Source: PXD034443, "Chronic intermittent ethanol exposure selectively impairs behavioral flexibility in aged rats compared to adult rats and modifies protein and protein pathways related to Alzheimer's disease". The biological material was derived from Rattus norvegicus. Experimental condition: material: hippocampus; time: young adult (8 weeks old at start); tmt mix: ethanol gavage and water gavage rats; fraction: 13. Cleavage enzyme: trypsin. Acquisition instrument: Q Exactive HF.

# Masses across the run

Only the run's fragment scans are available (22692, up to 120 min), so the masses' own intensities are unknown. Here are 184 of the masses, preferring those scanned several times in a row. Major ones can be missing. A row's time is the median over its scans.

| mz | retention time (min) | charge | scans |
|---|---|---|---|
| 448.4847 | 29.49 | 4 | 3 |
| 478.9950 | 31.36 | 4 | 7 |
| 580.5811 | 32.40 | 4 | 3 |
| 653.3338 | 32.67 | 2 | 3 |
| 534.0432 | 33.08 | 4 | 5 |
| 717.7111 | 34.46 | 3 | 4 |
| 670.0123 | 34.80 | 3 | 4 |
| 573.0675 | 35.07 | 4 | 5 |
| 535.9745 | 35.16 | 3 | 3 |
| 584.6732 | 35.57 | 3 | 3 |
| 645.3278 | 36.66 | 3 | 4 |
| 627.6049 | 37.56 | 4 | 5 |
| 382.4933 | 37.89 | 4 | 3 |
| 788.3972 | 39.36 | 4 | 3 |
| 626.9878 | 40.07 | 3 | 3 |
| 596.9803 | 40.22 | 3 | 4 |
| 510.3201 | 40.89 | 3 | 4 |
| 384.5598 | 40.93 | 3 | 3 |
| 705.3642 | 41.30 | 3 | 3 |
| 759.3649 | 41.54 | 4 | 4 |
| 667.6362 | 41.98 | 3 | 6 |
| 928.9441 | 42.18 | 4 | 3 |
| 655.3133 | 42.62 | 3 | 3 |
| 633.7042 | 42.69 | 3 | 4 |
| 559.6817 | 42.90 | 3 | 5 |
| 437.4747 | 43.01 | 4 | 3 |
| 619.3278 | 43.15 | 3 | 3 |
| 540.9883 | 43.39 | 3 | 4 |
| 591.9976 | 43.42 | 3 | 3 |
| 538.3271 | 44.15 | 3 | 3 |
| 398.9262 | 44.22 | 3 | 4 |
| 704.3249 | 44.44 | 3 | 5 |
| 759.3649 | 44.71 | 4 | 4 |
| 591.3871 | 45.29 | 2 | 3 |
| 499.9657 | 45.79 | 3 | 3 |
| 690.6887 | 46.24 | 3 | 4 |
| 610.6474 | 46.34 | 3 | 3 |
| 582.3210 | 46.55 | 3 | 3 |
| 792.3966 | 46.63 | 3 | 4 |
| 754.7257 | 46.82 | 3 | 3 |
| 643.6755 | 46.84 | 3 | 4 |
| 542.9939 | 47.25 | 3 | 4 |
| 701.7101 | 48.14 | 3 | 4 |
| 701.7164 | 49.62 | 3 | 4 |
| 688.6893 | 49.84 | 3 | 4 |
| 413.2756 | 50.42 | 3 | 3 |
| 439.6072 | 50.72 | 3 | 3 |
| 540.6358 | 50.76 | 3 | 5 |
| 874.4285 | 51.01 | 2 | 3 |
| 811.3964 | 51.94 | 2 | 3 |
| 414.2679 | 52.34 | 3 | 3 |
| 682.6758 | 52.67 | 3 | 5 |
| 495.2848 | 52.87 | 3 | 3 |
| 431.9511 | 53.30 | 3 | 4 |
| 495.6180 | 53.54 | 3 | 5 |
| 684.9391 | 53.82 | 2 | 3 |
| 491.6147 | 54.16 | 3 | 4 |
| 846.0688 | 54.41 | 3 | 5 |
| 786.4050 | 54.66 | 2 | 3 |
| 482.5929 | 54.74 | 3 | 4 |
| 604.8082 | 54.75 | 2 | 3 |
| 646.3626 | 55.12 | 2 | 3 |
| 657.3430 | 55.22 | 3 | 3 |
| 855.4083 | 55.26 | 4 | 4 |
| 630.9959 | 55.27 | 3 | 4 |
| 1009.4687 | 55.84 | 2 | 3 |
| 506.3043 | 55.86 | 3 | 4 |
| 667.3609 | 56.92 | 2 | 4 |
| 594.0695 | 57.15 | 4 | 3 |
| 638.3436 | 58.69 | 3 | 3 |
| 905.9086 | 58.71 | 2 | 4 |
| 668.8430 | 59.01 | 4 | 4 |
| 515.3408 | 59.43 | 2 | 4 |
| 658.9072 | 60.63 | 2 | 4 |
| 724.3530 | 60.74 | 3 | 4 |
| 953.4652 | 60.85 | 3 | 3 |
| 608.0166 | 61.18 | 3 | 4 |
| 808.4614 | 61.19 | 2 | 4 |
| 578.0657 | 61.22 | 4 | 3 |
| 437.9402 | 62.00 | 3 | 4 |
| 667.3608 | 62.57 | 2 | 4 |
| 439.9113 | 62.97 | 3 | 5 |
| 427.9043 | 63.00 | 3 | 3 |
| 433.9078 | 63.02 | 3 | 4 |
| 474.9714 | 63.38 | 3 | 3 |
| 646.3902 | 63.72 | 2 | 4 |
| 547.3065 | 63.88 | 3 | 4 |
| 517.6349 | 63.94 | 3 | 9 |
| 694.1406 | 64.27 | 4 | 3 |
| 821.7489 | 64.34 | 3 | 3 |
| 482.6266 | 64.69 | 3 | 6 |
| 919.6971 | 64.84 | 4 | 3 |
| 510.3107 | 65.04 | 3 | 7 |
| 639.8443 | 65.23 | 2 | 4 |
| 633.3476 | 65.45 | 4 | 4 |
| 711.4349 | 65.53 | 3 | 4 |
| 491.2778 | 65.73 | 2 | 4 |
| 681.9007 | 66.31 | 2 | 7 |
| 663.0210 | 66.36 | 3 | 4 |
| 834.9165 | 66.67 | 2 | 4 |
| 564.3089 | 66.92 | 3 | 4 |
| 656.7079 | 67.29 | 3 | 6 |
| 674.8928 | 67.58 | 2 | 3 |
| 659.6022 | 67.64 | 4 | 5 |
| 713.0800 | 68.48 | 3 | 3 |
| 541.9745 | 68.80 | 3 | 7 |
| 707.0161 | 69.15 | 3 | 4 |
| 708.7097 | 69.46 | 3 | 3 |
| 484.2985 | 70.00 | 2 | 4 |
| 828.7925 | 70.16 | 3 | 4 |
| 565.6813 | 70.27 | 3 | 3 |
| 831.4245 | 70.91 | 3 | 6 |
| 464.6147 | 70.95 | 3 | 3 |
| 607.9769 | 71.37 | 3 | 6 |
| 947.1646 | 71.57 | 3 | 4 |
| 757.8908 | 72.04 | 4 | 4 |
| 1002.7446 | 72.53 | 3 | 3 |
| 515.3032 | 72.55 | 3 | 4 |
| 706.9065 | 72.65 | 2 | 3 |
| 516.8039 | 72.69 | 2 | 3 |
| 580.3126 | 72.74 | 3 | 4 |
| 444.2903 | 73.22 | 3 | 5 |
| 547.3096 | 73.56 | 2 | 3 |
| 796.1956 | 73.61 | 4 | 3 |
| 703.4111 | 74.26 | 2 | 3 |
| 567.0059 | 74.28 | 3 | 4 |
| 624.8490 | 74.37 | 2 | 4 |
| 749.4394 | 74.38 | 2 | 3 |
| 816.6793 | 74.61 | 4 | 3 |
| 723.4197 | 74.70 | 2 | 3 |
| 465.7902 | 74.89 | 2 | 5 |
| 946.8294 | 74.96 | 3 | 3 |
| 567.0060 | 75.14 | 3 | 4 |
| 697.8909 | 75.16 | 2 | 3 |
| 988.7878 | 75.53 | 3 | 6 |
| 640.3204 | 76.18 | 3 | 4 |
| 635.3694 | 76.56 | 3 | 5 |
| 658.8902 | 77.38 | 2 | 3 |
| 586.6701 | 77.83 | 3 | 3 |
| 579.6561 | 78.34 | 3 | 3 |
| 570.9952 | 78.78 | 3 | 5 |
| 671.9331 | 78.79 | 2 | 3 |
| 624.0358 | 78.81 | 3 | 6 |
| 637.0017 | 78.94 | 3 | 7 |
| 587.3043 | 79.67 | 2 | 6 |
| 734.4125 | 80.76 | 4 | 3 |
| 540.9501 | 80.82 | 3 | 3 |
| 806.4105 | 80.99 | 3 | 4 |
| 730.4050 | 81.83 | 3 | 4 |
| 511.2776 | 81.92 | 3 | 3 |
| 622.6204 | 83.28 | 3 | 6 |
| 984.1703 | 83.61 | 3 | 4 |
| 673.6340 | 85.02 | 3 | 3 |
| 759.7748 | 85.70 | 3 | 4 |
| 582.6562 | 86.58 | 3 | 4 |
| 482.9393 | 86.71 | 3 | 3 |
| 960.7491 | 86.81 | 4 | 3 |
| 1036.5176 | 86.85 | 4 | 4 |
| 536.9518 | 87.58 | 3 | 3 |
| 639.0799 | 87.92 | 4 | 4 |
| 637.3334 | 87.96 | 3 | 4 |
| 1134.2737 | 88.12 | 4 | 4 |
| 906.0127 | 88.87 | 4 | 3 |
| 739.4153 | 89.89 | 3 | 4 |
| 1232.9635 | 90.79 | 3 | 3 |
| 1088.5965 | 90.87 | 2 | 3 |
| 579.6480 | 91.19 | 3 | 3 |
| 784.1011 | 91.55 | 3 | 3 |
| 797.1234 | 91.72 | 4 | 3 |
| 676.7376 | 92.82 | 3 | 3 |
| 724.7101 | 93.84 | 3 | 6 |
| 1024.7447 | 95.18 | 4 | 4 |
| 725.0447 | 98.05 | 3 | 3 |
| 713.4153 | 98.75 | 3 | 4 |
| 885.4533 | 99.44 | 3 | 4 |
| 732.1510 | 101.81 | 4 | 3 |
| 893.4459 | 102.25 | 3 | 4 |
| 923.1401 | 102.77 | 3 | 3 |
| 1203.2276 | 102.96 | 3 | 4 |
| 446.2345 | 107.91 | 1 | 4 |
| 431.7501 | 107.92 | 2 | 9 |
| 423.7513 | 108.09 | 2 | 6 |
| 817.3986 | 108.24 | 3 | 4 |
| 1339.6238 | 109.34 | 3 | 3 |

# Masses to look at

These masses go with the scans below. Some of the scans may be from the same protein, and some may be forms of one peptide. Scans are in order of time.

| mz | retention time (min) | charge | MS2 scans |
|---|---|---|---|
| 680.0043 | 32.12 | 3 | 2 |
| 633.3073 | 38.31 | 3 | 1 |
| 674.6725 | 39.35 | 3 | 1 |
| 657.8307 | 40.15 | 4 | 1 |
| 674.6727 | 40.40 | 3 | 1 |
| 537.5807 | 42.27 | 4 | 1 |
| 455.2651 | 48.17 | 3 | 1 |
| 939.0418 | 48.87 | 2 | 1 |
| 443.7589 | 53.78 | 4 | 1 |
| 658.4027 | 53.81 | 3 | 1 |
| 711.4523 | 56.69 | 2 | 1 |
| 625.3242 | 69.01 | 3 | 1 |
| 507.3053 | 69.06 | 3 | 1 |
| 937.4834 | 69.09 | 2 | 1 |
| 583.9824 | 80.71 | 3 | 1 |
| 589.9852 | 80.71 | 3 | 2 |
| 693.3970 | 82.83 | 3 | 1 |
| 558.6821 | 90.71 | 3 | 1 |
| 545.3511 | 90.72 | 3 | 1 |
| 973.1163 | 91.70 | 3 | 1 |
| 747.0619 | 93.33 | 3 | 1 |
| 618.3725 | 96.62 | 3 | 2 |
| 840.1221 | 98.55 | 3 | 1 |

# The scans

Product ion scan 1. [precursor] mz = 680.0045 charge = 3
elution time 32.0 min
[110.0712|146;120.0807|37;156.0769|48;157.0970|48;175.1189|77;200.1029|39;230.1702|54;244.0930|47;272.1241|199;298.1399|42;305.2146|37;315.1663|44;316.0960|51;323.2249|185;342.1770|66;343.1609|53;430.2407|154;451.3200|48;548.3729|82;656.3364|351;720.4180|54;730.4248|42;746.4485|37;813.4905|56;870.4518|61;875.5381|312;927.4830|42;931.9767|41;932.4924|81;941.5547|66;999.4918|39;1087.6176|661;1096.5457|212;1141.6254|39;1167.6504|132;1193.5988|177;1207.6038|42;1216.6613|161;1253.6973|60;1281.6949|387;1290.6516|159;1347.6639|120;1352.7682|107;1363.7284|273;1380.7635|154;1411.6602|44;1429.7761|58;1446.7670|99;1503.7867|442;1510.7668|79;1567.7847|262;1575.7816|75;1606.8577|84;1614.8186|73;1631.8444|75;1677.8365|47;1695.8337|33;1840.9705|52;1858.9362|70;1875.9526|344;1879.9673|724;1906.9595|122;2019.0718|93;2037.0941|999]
Assignments: y1 +K(tmtpro) 451.3200, y2 +P 548.3729, y6 875.5381, y8 +PD 1087.6176, y9 +E 1216.6613, y10 +F 1363.7284, y11 +M(ox) 1510.7668, y12 +G 1567.7847, y13 +Q 1695.8337, b2 +VG 157.0970, b3 +D 272.1241, b4 +A 343.1609, y11-CH4SO 1446.7670, y12-CH4SO 1503.7867, y13-CH4SO 1631.8444, y13-H2O 1677.8365, a4 315.1663, GDA internal 244.0930, Imm-F 120.0807, tag ion 305.2146
Peptide call: VGDAQGM(ox)FEPDGGGRPK(tmtpro)
Confidence: near certain, 99%
Could also be: nothing close

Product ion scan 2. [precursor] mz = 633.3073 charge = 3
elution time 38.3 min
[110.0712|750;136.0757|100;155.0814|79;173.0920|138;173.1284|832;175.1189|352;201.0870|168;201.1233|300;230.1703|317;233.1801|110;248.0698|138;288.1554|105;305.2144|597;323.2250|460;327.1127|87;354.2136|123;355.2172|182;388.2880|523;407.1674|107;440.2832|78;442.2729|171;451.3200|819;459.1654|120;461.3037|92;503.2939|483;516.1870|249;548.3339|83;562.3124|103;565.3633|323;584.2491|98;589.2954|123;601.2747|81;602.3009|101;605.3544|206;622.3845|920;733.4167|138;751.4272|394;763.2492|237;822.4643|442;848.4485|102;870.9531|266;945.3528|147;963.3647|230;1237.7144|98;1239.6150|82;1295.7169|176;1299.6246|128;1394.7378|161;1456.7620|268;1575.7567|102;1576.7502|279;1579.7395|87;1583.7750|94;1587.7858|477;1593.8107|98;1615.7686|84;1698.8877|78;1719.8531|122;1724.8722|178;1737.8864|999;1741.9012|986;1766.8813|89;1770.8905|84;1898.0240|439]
Assignments: y1 +K(tmtpro) 451.3200, y2 +N 565.3633, y3 +G 622.3845, y4 +E 751.4272, y5 +A 822.4643, b2 +SI 201.1233, b3 +S 288.1554, b9 963.3647, y2-NH3 548.3339, y3-NH3 605.3544, y4-H2O 733.4167, b9-H2O 945.3528, a2 173.1284, PSC(cam)N internal 459.1654, PSC(cam)NG internal 516.1870, tag ion 305.2144
Peptide call: SISC(cam)PSC(cam)NGLAEGNK(tmtpro)
Confidence: near certain, 99%
Could also be: nothing close

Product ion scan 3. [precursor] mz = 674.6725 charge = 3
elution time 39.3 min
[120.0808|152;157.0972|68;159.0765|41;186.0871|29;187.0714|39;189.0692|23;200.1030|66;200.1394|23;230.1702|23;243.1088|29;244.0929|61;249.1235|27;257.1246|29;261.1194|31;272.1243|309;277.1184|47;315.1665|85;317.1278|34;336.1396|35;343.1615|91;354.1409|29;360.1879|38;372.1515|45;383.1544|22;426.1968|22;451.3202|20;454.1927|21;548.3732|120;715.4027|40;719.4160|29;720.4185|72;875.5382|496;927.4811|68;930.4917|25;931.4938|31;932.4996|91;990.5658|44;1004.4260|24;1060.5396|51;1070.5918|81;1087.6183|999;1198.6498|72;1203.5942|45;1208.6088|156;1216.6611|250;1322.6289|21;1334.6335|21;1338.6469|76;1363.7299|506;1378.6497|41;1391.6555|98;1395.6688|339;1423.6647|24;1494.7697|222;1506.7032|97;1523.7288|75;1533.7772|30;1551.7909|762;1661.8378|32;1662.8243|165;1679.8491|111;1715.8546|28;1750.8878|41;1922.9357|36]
Compared with scan 1, the neutral mass is about 16.00 Da lighter. Shared peaks include scan 1's b3, b4, y1, y2, y6, y8, y9 and y10. Moved by the same mass: that scan's y11 to 1494.7697, y12 to 1551.7909, y13 to 1679.8491.
Assignments: y1 +K(tmtpro) 451.3202, y2 +P 548.3732, y6 875.5382, y7 +D 990.5658, y8 +P 1087.6183, y9 +E 1216.6611, y10 +F 1363.7299, y11 +M 1494.7697, y12 +G 1551.7909, y13 +Q 1679.8491, y14 +A 1750.8878, y16 +GD 1922.9357, b2 +VG 157.0972, b3 +D 272.1243, b4 +A 343.1615, y8-NH3 1070.5918, y9-H2O 1198.6498, y12-H2O 1533.7772, y13-H2O 1661.8378, y13-NH3 1662.8243, b5-NH3 454.1927, a4 315.1665, DA-CO internal 159.0765, QG internal 186.0871, DA internal 187.0714, GM internal 189.0692, AQ internal 200.1030, GDA internal 244.0929, FE-CO internal 249.1235, AQG internal 257.1246, FE internal 277.1184, QGM internal 317.1278, GMF internal 336.1396, GDAQ internal 372.1515, Imm-F 120.0808
Peptide call: VGDAQGMFEPDGGGRPK(tmtpro)
Confidence: near certain, 99%
Could also be: nothing close

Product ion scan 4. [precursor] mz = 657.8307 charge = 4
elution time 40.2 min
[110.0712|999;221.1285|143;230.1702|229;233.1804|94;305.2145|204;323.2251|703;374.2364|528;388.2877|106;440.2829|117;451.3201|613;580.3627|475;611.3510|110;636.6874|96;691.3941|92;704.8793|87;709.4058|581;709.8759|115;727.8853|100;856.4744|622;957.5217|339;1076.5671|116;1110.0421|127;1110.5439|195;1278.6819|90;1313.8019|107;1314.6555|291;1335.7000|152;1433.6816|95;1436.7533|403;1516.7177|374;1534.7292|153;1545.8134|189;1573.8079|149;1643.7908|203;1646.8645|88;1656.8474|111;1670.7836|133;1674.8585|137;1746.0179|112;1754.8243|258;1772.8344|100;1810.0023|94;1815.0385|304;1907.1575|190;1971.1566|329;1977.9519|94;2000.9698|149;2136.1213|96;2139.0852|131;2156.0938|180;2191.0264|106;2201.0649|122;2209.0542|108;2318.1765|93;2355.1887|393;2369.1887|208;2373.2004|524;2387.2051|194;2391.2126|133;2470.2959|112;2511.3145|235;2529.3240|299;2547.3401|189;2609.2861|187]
Assignments: none made
Peptide call: none found

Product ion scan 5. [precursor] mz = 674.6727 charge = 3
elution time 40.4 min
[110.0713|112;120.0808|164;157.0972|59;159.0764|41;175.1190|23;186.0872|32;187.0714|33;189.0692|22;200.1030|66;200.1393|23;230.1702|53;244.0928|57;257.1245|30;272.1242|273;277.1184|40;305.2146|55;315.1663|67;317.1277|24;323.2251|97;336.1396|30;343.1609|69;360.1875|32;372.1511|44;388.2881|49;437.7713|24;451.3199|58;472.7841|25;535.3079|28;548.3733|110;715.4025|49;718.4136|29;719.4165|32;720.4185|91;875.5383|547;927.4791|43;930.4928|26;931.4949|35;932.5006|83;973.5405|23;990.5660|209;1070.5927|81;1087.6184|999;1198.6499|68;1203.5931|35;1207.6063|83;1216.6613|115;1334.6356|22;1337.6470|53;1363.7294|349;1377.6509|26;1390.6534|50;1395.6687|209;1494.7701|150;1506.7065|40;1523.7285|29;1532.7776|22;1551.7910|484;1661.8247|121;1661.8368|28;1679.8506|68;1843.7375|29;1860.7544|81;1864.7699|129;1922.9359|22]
Same precursor as scan 3. Recurring here: that scan's y7, y8, y9, y10, y11, y12, y13 and y16.
Assignments: y1 +K(tmtpro) 451.3199, y2 +P 548.3733, y6 875.5383, y7 +D 990.5660, y8 +P 1087.6184, y9 +E 1216.6613, y10 +F 1363.7294, y11 +M 1494.7701, y12 +G 1551.7910, y13 +Q 1679.8506, y16 +GDA 1922.9359, b2 +VG 157.0972, b3 +D 272.1242, b4 +A 343.1609, y7-NH3 973.5405, y8-NH3 1070.5927, y8-H2O++ 535.3079, y9-H2O 1198.6499, y13-H2O 1661.8368, a4 315.1663, DA-CO internal 159.0764, QG internal 186.0872, DA internal 187.0714, GM internal 189.0692, AQ internal 200.1030, GDA internal 244.0928, AQG internal 257.1245, FE internal 277.1184, QGM internal 317.1277, GMF internal 336.1396, GDAQ internal 372.1511, Imm-F 120.0808, tag ion 305.2146
Peptide call: VGDAQGMFEPDGGGRPK(tmtpro)
Confidence: near certain, 99%
Could also be: nothing close

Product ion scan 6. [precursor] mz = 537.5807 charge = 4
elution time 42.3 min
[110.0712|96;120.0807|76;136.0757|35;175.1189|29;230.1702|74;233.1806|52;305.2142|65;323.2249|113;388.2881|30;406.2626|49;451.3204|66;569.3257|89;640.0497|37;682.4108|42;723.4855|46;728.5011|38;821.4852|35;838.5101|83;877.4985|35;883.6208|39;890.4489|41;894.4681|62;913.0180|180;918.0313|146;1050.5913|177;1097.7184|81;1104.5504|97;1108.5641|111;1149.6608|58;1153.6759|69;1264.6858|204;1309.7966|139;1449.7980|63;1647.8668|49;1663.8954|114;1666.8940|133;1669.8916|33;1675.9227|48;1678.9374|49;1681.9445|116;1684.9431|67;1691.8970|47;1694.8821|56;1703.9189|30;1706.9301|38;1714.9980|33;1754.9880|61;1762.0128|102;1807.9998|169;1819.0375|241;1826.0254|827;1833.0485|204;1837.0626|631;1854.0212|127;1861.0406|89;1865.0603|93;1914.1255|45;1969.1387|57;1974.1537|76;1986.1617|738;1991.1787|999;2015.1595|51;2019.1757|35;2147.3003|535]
Assignments: y1 +K(tmtpro) 451.3204, y2 +K(tmtpro) 883.6208, y4 +VD 1097.7184, y6 +PD 1309.7966, b1 +(tmtpro)-T 406.2626, b2 +Y 569.3257, b3 +L 682.4108, b4 +R 838.5101, b6 +PD 1050.5913, b7 +V 1149.6608, b8 +D 1264.6858, b4-NH3 821.4852, prec 2147.3003, Imm-Y 136.0757, tag ion 305.2142
Peptide call: (tmtpro)-TYLRPDVDK(tmtpro)K(tmtpro)
Confidence: very likely, 90%
Could also be: nothing close

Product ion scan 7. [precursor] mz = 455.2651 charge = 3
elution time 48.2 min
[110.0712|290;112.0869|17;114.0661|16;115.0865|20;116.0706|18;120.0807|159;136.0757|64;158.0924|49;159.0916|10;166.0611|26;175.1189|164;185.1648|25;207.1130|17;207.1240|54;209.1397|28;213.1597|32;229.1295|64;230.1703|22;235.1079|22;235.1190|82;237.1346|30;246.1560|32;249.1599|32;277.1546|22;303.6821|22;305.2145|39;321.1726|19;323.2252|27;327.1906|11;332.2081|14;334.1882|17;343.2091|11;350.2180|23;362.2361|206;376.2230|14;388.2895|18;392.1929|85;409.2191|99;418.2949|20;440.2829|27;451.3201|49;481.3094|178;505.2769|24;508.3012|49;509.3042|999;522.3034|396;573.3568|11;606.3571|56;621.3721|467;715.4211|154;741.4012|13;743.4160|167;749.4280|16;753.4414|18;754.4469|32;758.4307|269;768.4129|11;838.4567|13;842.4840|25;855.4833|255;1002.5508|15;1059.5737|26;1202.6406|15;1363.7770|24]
Assignments: y1 +R 175.1189, y2 +A 246.1560, y3 +Y 409.2191, y4 +I 522.3034, y5 +V 621.3721, y6 +H 758.4307, y7 +P 855.4833, y8 +F 1002.5508, b1 +(tmtpro)-G 362.2361, b2 +F 509.3042, b3 +P 606.3571, b4 +H 743.4160, b5 +V 842.4840, y1-NH3 158.0924, y2-NH3 229.1295, y3-NH3 392.1929, y4-NH3 505.2769, y6-NH3 741.4012, y7-NH3 838.4567, a2 481.3094, a4 715.4211, prec 1363.7770, VI-CO internal 185.1648, YA-CO internal 207.1130, PH-CO internal 207.1240, HV-CO internal 209.1397, VI internal 213.1597, YA internal 235.1079, PH internal 235.1190, HV internal 237.1346, IY-CO internal 249.1599, IY internal 277.1546, PHV internal 334.1882, HVI internal 350.2180, VIY internal 376.2230, Imm-H 110.0712, Imm-R-NH3 112.0869, Imm-F 120.0807, Imm-Y 136.0757, tag ion 305.2145
Peptide call: (tmtpro)-GFPHVIYAR
Confidence: near certain, 99%
Could also be: nothing close

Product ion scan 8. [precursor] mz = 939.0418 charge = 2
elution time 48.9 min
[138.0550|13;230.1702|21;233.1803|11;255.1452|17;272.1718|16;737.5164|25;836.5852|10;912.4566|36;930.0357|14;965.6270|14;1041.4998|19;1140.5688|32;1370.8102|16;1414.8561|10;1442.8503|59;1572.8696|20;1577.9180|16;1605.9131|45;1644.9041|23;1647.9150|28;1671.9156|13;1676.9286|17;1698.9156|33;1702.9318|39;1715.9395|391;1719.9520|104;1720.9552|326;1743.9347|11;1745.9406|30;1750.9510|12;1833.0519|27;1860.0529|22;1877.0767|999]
Assignments: y2 +PR 272.1718, y8 912.4566, y9 +E 1041.4998, y10 +V 1140.5688, b1 +(tmtpro)-K(tmtpro) 737.5164, b2 +V 836.5852, b3 +E 965.6270, b8 1442.8503, b9 +Y 1605.9131, y2-NH3 255.1452, a8 1414.8561, a9 1577.9180, prec-H2O++ 930.0357, prec 1877.0767
Peptide call: (tmtpro)-K(tmtpro)VEFTTGAYPR
Confidence: very likely, 90%
Could also be: nothing close

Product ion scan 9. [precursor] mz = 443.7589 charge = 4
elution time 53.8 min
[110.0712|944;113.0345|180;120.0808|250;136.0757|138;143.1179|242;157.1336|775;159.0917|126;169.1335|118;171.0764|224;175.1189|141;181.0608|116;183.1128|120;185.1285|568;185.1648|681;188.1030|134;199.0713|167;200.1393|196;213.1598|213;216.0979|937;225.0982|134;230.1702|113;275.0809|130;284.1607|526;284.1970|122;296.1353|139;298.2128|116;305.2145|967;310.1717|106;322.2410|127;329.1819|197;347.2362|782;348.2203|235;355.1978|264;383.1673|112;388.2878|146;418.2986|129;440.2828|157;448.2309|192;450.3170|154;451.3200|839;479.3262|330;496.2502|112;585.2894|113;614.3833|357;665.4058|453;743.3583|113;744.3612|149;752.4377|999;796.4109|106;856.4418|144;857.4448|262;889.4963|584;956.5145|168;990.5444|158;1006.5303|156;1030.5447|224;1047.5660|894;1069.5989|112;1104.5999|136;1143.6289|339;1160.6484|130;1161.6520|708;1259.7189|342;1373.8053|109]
Assignments: y1 +R 175.1189, y3 +SW 448.2309, y4 +H 585.2894, y6 +GT 743.3583, y7 +I 856.4418, Imm-H 110.0712, Imm-W 159.0917, tag ion 305.2145
Peptide call: (tmtpro)-TNLALVIGTHSWR
Confidence: likely, 65%
Could also be: something unlisted (long shot, 35%)

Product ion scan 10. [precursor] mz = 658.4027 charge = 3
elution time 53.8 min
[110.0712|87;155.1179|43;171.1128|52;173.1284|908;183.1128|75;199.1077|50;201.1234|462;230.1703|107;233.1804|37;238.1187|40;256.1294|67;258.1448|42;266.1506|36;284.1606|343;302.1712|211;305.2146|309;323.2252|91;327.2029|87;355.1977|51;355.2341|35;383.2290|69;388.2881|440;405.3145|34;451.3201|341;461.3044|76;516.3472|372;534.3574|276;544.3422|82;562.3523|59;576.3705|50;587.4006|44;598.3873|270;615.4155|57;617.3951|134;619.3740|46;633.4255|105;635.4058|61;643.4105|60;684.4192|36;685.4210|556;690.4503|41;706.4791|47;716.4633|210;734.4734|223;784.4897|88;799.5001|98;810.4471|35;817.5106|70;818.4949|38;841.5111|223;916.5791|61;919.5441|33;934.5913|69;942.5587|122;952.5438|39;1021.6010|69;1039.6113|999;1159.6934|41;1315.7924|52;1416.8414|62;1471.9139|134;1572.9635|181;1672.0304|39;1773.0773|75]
Assignments: y1 +K(tmtpro) 451.3201, y2 +F 598.3873, y3 +S 685.4210, y4 +V 784.4897, y5 +G 841.5111, y6 +T 942.5587, y7 +P 1039.6113, y8 +K(tmtpro) 1471.9139, y9 +T 1572.9635, y10 +V 1672.0304, y11 +T 1773.0773, b2 +TV 201.1234, b3 +T 302.1712, b6 +VTK(tmtpro) 934.5913, y7-H2O 1021.6010, b2-H2O 183.1128, b3-H2O 284.1606, b4-H2O 383.2290, b6-H2O 916.5791, a2 173.1284, PT-CO internal 171.1128, PT internal 199.1077, PTG-H2O internal 238.1187, PTG internal 256.1294, TGV internal 258.1448, PTGV internal 355.1977, TK(tmtpro)-H2O internal 516.3472, TK(tmtpro) internal 534.3574, VTK(tmtpro)-H2O internal 615.4155, VTK(tmtpro) internal 633.4255, TVTK(tmtpro) internal 734.4734, tag ion 305.2146
Peptide call: TVTVTK(tmtpro)PTGVSFK(tmtpro)
Confidence: near certain, 99%
Could also be: nothing close

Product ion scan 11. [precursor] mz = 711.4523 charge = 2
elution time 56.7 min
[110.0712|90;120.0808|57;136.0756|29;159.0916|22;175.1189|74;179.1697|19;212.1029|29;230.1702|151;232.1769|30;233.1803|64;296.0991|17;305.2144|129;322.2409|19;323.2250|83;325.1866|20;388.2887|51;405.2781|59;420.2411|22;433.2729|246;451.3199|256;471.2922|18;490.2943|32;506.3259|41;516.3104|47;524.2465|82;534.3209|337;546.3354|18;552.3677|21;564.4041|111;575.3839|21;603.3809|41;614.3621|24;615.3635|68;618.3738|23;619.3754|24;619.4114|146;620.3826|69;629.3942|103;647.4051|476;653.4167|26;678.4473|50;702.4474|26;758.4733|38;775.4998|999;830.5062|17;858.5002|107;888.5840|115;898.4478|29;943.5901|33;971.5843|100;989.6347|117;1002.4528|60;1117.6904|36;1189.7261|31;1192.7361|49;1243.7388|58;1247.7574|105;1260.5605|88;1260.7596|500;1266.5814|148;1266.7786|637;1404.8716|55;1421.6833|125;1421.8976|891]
Assignments: y1 +K(tmtpro) 451.3199, y2 +L 564.4041, y3 +N 678.4473, y4 +P 775.4998, y5 +L 888.5840, y6 +T 989.6347, b1 +(tmtpro)-Q 433.2729, b2 +T 534.3209, b3 +L 647.4051, b5 +PN 858.5002, b6 +L 971.5843, y4-NH3 758.4733, b2-H2O 516.3104, b3-H2O 629.3942, a1 405.2781, a2 506.3259, a3 619.4114, a5 830.5062, a6 943.5901, prec-H2O++ 702.4474, prec 1421.8976, PN internal 212.1029, LPN internal 325.1866, tag ion 305.2144
Peptide call: (tmtpro)-QTLPNLK(tmtpro)
Confidence: near certain, 99%
Could also be: nothing close

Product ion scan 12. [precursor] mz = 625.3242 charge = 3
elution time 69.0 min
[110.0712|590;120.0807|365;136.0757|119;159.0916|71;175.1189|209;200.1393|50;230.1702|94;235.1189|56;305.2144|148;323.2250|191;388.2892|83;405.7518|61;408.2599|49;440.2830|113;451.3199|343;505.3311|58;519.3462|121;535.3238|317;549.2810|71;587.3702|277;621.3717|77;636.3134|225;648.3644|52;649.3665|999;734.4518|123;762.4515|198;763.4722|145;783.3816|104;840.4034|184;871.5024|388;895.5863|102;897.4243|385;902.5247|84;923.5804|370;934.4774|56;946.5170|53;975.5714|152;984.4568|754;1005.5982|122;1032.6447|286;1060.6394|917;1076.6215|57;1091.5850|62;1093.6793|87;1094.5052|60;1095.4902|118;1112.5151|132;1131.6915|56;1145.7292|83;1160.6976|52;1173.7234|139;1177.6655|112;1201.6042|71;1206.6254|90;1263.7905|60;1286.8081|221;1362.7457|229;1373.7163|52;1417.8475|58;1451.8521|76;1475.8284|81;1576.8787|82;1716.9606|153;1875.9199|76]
Assignments: y1 +R 175.1189, y4 +C(cam)TI 549.2810, y5 +S 636.3134, y6 +F 783.3816, y7 +G 840.4034, y8 +G 897.4243, y9 +S 984.4568, y10 +Q 1112.5151, b2 +(tmtpro)-MV 535.3238, b3 +N 649.3665, b4 +L 762.4515, b8 1091.5850, y10-H2O 1094.5052, y10-NH3 1095.4902, a1 408.2599, a3 621.3717, a4 734.4518, Imm-F 120.0807, tag ion 305.2144
Peptide call: (tmtpro)-MVNLQSGGFSC(cam)TIR
Confidence: near certain, 99%
Could also be: nothing close

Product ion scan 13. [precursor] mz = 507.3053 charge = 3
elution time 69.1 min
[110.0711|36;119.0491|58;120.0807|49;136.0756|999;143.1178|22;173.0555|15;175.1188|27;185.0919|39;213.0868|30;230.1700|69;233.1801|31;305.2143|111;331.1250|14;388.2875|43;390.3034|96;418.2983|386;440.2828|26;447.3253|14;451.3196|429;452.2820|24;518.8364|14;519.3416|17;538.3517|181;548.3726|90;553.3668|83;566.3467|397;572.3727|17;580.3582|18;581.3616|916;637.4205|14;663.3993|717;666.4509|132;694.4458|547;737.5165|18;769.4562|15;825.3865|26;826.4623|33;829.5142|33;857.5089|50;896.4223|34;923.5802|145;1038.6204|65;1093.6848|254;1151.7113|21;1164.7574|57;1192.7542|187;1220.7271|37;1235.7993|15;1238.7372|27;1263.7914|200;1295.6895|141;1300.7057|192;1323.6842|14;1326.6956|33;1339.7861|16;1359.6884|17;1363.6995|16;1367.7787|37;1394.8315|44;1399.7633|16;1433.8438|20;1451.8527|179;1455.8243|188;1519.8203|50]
Assignments: y1 +K(tmtpro) 451.3196, y2 +D 566.3467, y3 +P 663.3993, y4 +Y 826.4623, b1 +(tmtpro)-I 418.2983, b2 +Y 581.3616, b3 +I 694.4458, b4 +Y 857.5089, a1 390.3034, a2 553.3668, a3 666.4509, a4 829.5142, PD-CO internal 185.0919, PD internal 213.0868, Imm-Y 136.0756, tag ion 305.2143
Peptide call: (tmtpro)-IYIYPDK(tmtpro)
Confidence: near certain, 99%
Could also be: nothing close

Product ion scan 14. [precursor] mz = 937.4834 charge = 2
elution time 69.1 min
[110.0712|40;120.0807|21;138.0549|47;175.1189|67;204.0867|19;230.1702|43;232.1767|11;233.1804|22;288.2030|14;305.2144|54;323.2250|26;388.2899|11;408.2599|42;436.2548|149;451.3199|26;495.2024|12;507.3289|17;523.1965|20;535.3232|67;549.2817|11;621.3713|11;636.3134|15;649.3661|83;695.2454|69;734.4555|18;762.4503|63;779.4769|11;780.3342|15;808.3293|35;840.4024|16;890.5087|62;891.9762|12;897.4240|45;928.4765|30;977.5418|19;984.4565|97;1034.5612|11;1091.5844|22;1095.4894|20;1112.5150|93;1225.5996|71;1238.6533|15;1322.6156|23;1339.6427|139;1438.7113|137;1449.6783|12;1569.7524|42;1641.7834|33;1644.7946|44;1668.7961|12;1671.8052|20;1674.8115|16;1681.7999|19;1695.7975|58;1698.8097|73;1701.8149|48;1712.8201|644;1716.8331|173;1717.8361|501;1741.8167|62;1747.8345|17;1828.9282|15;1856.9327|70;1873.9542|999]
Same neutral mass as scan 12, at another charge and at about the same time. Shared peaks include that scan's b8, y1, y4, y5, y7, y8, y9 and y10.
Assignments: y1 +R 175.1189, y2 +I 288.2030, y4 +C(cam)T 549.2817, y5 +S 636.3134, y7 +GF 840.4024, y8 +G 897.4240, y9 +S 984.4565, y10 +Q 1112.5150, y11 +L 1225.5996, y12 +N 1339.6427, y13 +V 1438.7113, b1 +(tmtpro)-M 436.2548, b2 +V 535.3232, b3 +N 649.3661, b4 +L 762.4503, b5 +Q 890.5087, b6 +S 977.5418, b7 +G 1034.5612, b8 +G 1091.5844, b9 +F 1238.6533, y10-NH3 1095.4894, y12-NH3 1322.6156, a1 408.2599, a2 507.3289, a3 621.3713, a4 734.4555, prec-H2O++ 928.4765, prec 1873.9542, Imm-F 120.0807, tag ion 305.2144
Peptide call: (tmtpro)-MVNLQSGGFSC(cam)TIR
Confidence: near certain, 99%
Could also be: nothing close

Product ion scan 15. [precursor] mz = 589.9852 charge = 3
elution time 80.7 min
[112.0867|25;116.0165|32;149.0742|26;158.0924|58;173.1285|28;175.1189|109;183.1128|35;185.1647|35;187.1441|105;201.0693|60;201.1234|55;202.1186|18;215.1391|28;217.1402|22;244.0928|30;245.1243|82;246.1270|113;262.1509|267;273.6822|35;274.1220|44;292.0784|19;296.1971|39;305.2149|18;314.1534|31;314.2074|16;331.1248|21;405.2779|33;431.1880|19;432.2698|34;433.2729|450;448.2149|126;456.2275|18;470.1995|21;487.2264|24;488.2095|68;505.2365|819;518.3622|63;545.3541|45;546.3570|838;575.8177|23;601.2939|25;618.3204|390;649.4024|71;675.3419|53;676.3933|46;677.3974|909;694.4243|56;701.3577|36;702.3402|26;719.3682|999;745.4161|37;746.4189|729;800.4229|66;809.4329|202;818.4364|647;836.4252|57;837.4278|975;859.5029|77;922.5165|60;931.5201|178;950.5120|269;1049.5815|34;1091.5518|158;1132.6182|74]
Assignments: y1 +R 175.1189, y2 +S 262.1509, y4 +GE 448.2149, y5 +G 505.2365, y6 +L 618.3204, y7 +T 719.3682, y8 +V 818.4364, y9 +I 931.5201, y10 +C(cam) 1091.5518, b1 +(tmtpro)-Q 433.2729, b2 +L 546.3570, b3 +M 677.3974, b4 +C(cam) 837.4278, b5 +I 950.5120, b6 +V 1049.5815, y1-NH3 158.0924, y2-NH3 245.1243, y4-NH3 431.1880, y5-H2O 487.2264, y5-NH3 488.2095, y6-NH3 601.2939, y7-H2O 701.3577, y7-NH3 702.3402, y8-H2O 800.4229, b7-H2O 1132.6182, a1 405.2779, a2 518.3622, a3 649.4024, a4 809.4329, a5 922.5165, VT-CO internal 173.1285, VT-H2O internal 183.1128, TL-CO internal 187.1441, VT internal 201.1234, TL internal 215.1391, GGE internal 244.0928, C(cam)I-CO internal 246.1270, C(cam)I internal 274.1220, MC(cam) internal 292.0784, IVT-H2O internal 296.1971, IVT internal 314.2074, GGES internal 331.1248, Imm-R-NH3 112.0867, tag ion 305.2149
Peptide call: (tmtpro)-QLMC(cam)IVTLGGESR
Confidence: near certain, 99%
Could also be: nothing close

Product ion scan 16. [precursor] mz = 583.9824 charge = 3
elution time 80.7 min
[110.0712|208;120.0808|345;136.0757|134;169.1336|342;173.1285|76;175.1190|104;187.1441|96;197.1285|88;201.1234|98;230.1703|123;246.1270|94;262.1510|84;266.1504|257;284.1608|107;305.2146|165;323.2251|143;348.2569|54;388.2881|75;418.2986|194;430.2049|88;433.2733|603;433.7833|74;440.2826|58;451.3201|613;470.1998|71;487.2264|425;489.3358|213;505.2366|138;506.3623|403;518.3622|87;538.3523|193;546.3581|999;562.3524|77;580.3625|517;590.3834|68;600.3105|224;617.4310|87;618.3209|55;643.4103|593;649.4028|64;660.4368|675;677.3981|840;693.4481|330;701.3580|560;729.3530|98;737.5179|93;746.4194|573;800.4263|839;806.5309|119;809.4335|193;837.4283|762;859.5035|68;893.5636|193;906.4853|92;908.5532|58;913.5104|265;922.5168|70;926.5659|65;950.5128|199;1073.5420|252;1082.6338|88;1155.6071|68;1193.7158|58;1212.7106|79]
Assignments: none made
Peptide call: none found

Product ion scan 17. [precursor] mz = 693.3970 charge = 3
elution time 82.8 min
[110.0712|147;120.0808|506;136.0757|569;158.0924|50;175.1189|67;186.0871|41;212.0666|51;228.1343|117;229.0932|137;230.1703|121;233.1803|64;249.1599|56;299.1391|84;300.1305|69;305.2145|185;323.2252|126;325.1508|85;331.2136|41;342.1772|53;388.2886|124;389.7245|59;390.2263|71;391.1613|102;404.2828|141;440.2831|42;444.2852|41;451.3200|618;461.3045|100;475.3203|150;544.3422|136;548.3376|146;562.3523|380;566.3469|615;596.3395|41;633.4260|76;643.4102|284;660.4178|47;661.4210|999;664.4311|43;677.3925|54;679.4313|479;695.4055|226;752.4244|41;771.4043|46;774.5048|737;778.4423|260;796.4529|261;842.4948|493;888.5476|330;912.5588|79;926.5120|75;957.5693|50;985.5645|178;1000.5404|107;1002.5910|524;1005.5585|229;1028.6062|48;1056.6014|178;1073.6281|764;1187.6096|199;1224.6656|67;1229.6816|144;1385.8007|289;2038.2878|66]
Assignments: y1 +K(tmtpro) 451.3200, y2 +D 566.3469, y3 +L 679.4313, y4 +Y 842.4948, y5 +Y 1005.5585, b1 +(tmtpro)-V 404.2828, b2 +A 475.3203, b3 +S 562.3523, b4 +V 661.4210, b5 +L 774.5048, b6 +N 888.5476, b7 +N 1002.5910, b8 +A 1073.6281, y2-H2O 548.3376, y3-H2O++ 331.2136, b3-H2O 544.3422, b4-H2O 643.4102, b7-NH3 985.5645, b8-NH3 1056.6014, a4 633.4260, NA-CO internal 158.0924, NA internal 186.0871, LN internal 228.1343, NN internal 229.0932, NNA internal 300.1305, LNN internal 342.1772, Imm-Y 136.0757, tag ion 305.2145
Peptide call: (tmtpro)-VASVLNNAYYLDK(tmtpro)
Confidence: near certain, 99%
Could also be: nothing close

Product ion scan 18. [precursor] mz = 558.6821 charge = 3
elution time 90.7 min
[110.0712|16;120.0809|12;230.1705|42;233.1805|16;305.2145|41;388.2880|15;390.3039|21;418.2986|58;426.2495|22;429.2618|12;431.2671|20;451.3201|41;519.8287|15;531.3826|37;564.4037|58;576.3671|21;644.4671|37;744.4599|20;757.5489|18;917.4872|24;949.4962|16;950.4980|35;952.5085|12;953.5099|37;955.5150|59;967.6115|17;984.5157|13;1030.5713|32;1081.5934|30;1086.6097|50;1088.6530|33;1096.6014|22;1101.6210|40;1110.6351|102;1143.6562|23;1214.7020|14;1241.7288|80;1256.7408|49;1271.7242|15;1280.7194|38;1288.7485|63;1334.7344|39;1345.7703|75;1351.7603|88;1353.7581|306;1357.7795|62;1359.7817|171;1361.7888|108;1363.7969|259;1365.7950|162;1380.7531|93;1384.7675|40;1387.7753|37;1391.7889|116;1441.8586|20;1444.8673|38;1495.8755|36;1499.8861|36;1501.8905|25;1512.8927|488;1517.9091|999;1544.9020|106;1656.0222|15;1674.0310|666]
Assignments: y1 +K(tmtpro) 451.3201, y2 +L 564.4037, y5 +SED(na) 917.4872, y6 +I 1030.5713, y7 +L 1143.6562, y8 +L 1256.7408, b1 +(tmtpro)-I 418.2986, b2 +L 531.3826, b3 +L 644.4671, b4 +I 757.5489, b7 +SED(na) 1110.6351, a1 390.3039, prec 1674.0310, tag ion 305.2145
Peptide call: (tmtpro)-ILLISEDLK(tmtpro) and a sodium ion in place of a proton (+21.982 Da), position not fixed by the fragments
Confidence: toss-up, 40%
Could also be: something unlisted (toss-up, 60%)

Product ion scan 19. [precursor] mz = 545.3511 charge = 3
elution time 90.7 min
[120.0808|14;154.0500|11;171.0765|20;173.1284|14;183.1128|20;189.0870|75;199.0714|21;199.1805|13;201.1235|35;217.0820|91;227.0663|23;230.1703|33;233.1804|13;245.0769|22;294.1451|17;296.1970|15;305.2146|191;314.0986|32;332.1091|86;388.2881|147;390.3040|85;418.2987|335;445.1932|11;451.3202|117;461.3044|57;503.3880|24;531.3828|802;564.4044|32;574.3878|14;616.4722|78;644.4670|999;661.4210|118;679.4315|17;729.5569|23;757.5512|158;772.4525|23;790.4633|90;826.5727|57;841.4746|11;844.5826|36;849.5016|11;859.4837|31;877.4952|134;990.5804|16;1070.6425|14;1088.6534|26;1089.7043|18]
Assignments: y1 +K(tmtpro) 451.3202, y2 +L 564.4044, y3 +D 679.4315, y4 +E(-h2o) 790.4633, y5 +S 877.4952, y6 +I 990.5804, b1 +(tmtpro)-I 418.2987, b2 +L 531.3828, b3 +L 644.4670, b4 +I 757.5512, b5 +S 844.5826, b7 +E(-h2o)D 1070.6425, y3-H2O 661.4210, y4-H2O 772.4525, y5-H2O 859.4837, b5-H2O 826.5727, a1 390.3040, a2 503.3880, a3 616.4722, a4 729.5569, SE(-h2o)-CO internal 171.0765, IS-CO internal 173.1284, IS-H2O internal 183.1128, SE(-h2o) internal 199.0714, IS internal 201.1235, E(-h2o)D internal 227.0663, SE(-h2o)D internal 314.0986, tag ion 305.2146
Peptide call: (tmtpro)-ILLISE(-h2o)DLK(tmtpro)
Confidence: toss-up, 60%
Could also be: (tmtpro)-ILLISED(-h2o)LK(tmtpro) (long shot, 30%)
Positional isomers that this scan does not fully resolve.

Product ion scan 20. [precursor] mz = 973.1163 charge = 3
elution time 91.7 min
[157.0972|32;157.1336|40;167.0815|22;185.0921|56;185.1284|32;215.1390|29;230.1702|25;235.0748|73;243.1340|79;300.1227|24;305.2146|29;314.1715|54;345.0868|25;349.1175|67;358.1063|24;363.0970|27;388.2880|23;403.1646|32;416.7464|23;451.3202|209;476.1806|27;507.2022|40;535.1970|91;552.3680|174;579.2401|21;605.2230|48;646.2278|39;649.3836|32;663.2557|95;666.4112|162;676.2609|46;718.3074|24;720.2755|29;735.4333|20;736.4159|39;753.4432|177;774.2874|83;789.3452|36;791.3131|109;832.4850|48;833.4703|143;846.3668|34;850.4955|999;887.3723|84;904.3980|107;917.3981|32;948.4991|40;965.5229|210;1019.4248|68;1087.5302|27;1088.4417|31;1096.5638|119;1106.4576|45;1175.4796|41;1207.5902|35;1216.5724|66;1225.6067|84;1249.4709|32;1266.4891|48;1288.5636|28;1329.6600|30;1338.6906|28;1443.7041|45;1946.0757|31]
Assignments: y1 +K(tmtpro) 451.3202, y2 +T 552.3680, y3 +N 666.4112, y4 +S 753.4432, y5 +P 850.4955, y6 +D 965.5229, y7 +M 1096.5638, y8 +E 1225.6067, y9 +L 1338.6906, b2 +M(ox)S 235.0748, b3 +N 349.1175, b4 +W 535.1970, b5 +Q 663.2557, b6 +G 720.2755, b7 +A 791.3131, b8 +I 904.3980, b9 +D 1019.4248, b10 +S 1106.4576, b11 +C(cam) 1266.4891, y3-NH3 649.3836, y4-H2O 735.4333, y4-NH3 736.4159, y5-H2O 832.4850, y5-NH3 833.4703, y5-H2O++ 416.7464, y6-NH3 948.4991, y8-H2O 1207.5902, b5-NH3 646.2278, b7-NH3 774.2874, b8-NH3 887.3723, b10-H2O 1088.4417, b11-NH3 1249.4709, a4 507.2022, PS-CO internal 157.0972, AI-CO internal 157.1336, PS-H2O internal 167.0815, PS internal 185.0921, AI internal 185.1284, LE-CO internal 215.1390, LE internal 243.1340, LEA internal 314.1715, DSC(cam)-H2O internal 345.0868, DSC(cam) internal 363.0970, C(cam)LE internal 403.1646, IDSC(cam) internal 476.1806, tag ion 305.2146
Peptide call: M(ox)SNWQGAIDSC(cam)LEALEMDPSNTK(tmtpro)
Confidence: near certain, 99%
Could also be: nothing close

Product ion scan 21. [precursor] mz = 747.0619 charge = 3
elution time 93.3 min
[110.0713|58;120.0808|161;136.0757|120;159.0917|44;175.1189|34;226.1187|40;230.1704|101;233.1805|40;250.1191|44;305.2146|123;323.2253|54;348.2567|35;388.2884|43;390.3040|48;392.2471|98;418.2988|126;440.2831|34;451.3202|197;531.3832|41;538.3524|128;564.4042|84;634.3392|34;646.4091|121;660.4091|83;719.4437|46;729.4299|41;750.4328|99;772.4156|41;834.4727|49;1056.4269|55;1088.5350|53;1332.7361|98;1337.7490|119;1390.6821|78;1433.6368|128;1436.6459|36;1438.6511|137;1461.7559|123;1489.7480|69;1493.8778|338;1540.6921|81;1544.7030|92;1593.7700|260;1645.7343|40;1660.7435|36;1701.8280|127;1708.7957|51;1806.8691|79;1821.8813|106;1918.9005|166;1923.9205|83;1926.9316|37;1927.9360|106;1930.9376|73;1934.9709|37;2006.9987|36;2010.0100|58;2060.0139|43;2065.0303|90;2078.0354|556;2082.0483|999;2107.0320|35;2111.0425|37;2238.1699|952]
Assignments: none made
Peptide call: no confident match

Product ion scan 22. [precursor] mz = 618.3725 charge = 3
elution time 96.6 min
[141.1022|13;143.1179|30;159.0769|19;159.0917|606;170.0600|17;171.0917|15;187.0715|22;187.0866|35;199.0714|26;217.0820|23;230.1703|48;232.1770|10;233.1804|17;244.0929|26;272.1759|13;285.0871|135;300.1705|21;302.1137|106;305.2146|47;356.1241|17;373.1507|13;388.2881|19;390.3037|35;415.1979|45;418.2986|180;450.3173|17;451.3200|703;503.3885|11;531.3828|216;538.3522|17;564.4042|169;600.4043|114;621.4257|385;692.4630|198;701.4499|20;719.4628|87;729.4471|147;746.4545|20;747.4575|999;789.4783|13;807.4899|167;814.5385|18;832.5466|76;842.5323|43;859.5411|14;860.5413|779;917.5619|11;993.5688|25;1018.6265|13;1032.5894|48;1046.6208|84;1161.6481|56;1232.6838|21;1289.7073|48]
Assignments: y1 +K(tmtpro) 451.3200, y2 +I 564.4042, y3 +G 621.4257, y4 +A 692.4630, y5 +D 807.4899, y6 +W 993.5688, b1 +(tmtpro)-L 418.2986, b2 +I 531.3828, b4 +SE 747.4575, b5 +L 860.5413, b6 +W 1046.6208, b7 +D 1161.6481, b8 +A 1232.6838, b9 +G 1289.7073, y5-H2O 789.4783, b3-H2O 600.4043, b4-H2O 729.4471, b5-H2O 842.5323, a1 390.3037, a2 503.3885, a4 719.4628, a5 832.5466, a6 1018.6265, DA-CO internal 159.0769, DA internal 187.0715, SE-H2O internal 199.0714, SE internal 217.0820, DAG internal 244.0929, LW-CO internal 272.1759, LW internal 300.1705, WD internal 302.1137, WDA internal 373.1507, LWD internal 415.1979, Imm-W 159.0917, tag ion 305.2146
Peptide call: (tmtpro)-LISELWDAGIK(tmtpro)
Confidence: near certain, 99%
Could also be: nothing close

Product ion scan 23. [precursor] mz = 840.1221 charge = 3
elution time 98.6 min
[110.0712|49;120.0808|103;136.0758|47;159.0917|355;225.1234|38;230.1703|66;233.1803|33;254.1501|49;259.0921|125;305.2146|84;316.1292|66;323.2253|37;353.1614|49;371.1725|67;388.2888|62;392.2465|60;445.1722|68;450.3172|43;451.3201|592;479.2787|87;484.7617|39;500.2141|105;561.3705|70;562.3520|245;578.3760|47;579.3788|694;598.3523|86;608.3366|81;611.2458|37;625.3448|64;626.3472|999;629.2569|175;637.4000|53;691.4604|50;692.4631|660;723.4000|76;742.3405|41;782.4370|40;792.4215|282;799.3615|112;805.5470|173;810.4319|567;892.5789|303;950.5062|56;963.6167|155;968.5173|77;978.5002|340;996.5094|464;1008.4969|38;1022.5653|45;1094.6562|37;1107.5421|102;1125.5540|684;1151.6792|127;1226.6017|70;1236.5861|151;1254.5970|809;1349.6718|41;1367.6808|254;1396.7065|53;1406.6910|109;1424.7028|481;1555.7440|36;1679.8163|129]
Assignments: y1 +K(tmtpro) 451.3201, y2 +Q 579.3788, y3 +I 692.4631, y4 +L 805.5470, y5 +S 892.5789, y6 +A 963.6167, y7 +M 1094.6562, y8 +G 1151.6792, b1 +(tmtpro)-S 392.2465, b2 +S 479.2787, b3 +F 626.3472, b4 +P 723.4000, b5 +S 810.4319, b6 +W 996.5094, b7 +E 1125.5540, b8 +E 1254.5970, b9 +L 1367.6808, b10 +G 1424.7028, b11 +M 1555.7440, y2-H2O 561.3705, y2-NH3 562.3520, b3-H2O 608.3366, b5-H2O 792.4215, b6-H2O 978.5002, b7-H2O 1107.5421, b8-H2O 1236.5861, b9-H2O 1349.6718, b10-H2O 1406.6910, a3 598.3523, a5 782.4370, a6 968.5173, a8 1226.6017, a10 1396.7065, EE internal 259.0921, WE internal 316.1292, PSW-H2O internal 353.1614, PSW internal 371.1725, WEE internal 445.1722, PSWE internal 500.2141, PSWEE internal 629.2569, PSWEEL internal 742.3405, Imm-F 120.0808, Imm-W 159.0917, tag ion 305.2146
Peptide call: (tmtpro)-SSFPSWEELGMASLIQK(tmtpro)
Confidence: near certain, 99%
Could also be: nothing close

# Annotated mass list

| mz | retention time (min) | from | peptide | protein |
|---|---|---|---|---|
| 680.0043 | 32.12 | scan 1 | VGDAQGM(ox)FEPDGGGRPK(tmtpro) | Slc8a2 |
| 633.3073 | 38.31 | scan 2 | SISC(cam)PSC(cam)NGLAEGNK(tmtpro) | Tenm2 |
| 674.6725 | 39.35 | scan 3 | VGDAQGMFEPDGGGRPK(tmtpro) | Slc8a2 |
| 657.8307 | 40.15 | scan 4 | no label | - |
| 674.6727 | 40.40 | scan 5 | VGDAQGMFEPDGGGRPK(tmtpro) | Slc8a2 |
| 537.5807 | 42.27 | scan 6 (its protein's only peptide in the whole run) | (tmtpro)-TYLRPDVDK(tmtpro)K(tmtpro) | Doc2a (rests on one peptide) |
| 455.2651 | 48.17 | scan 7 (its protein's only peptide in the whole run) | (tmtpro)-GFPHVIYAR | Smad4 (rests on one peptide) |
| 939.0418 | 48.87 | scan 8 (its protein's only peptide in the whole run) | (tmtpro)-K(tmtpro)VEFTTGAYPR | Gabrb1 (rests on one peptide) |
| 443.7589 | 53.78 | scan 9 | (tmtpro)-TNLALVIGTHSWR (uncertain) | Slc8a2, if the peptide is right |
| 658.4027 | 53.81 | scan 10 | TVTVTK(tmtpro)PTGVSFK(tmtpro) | Cnot1 |
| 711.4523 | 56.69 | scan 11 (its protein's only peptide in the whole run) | (tmtpro)-QTLPNLK(tmtpro) | Uvrag (rests on one peptide) |
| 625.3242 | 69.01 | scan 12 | (tmtpro)-MVNLQSGGFSC(cam)TIR | Tenm2 |
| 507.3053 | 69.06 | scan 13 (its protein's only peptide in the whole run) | (tmtpro)-IYIYPDK(tmtpro) | Hectd3 (rests on one peptide) |
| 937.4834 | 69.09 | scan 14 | (tmtpro)-MVNLQSGGFSC(cam)TIR | Tenm2 |
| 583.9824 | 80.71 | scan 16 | no label | - |
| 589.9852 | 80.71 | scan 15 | (tmtpro)-QLMC(cam)IVTLGGESR | Icam5 |
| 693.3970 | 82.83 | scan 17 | (tmtpro)-VASVLNNAYYLDK(tmtpro) | Tenm2 |
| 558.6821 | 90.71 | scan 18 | (tmtpro)-ILLISEDLK(tmtpro) and a sodium ion in place of a proton (+21.982 Da), position not fixed by the fragments (only a guess) | Ppid, if the peptide is right |
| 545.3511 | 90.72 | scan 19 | (tmtpro)-ILLISE(-h2o)DLK(tmtpro) (site uncertain) | Ppid |
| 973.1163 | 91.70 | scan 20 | M(ox)SNWQGAIDSC(cam)LEALEMDPSNTK(tmtpro) | Ppid |
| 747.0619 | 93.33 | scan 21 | no label | - |
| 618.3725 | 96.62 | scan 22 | (tmtpro)-LISELWDAGIK(tmtpro) | Hars1 |
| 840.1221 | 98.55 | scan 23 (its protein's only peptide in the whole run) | (tmtpro)-SSFPSWEELGMASLIQK(tmtpro) | Ctc1 (rests on one peptide) |

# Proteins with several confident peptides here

- Scans 2, 12, 14 and 17: 3 peptides of Teneurin-2 (Tenm2, Q9R1K2). These scans cover residues 1222-1236, 2051-2064 and 2596-2608 of its 2774 residues.
- Scans 19 and 20: 2 peptides of Peptidyl-prolyl cis-trans isomerase D (Ppid, Q6DGG0). These scans cover residues 219-227 and 286-308 of its 370 residues. Scan 18 may belong here too.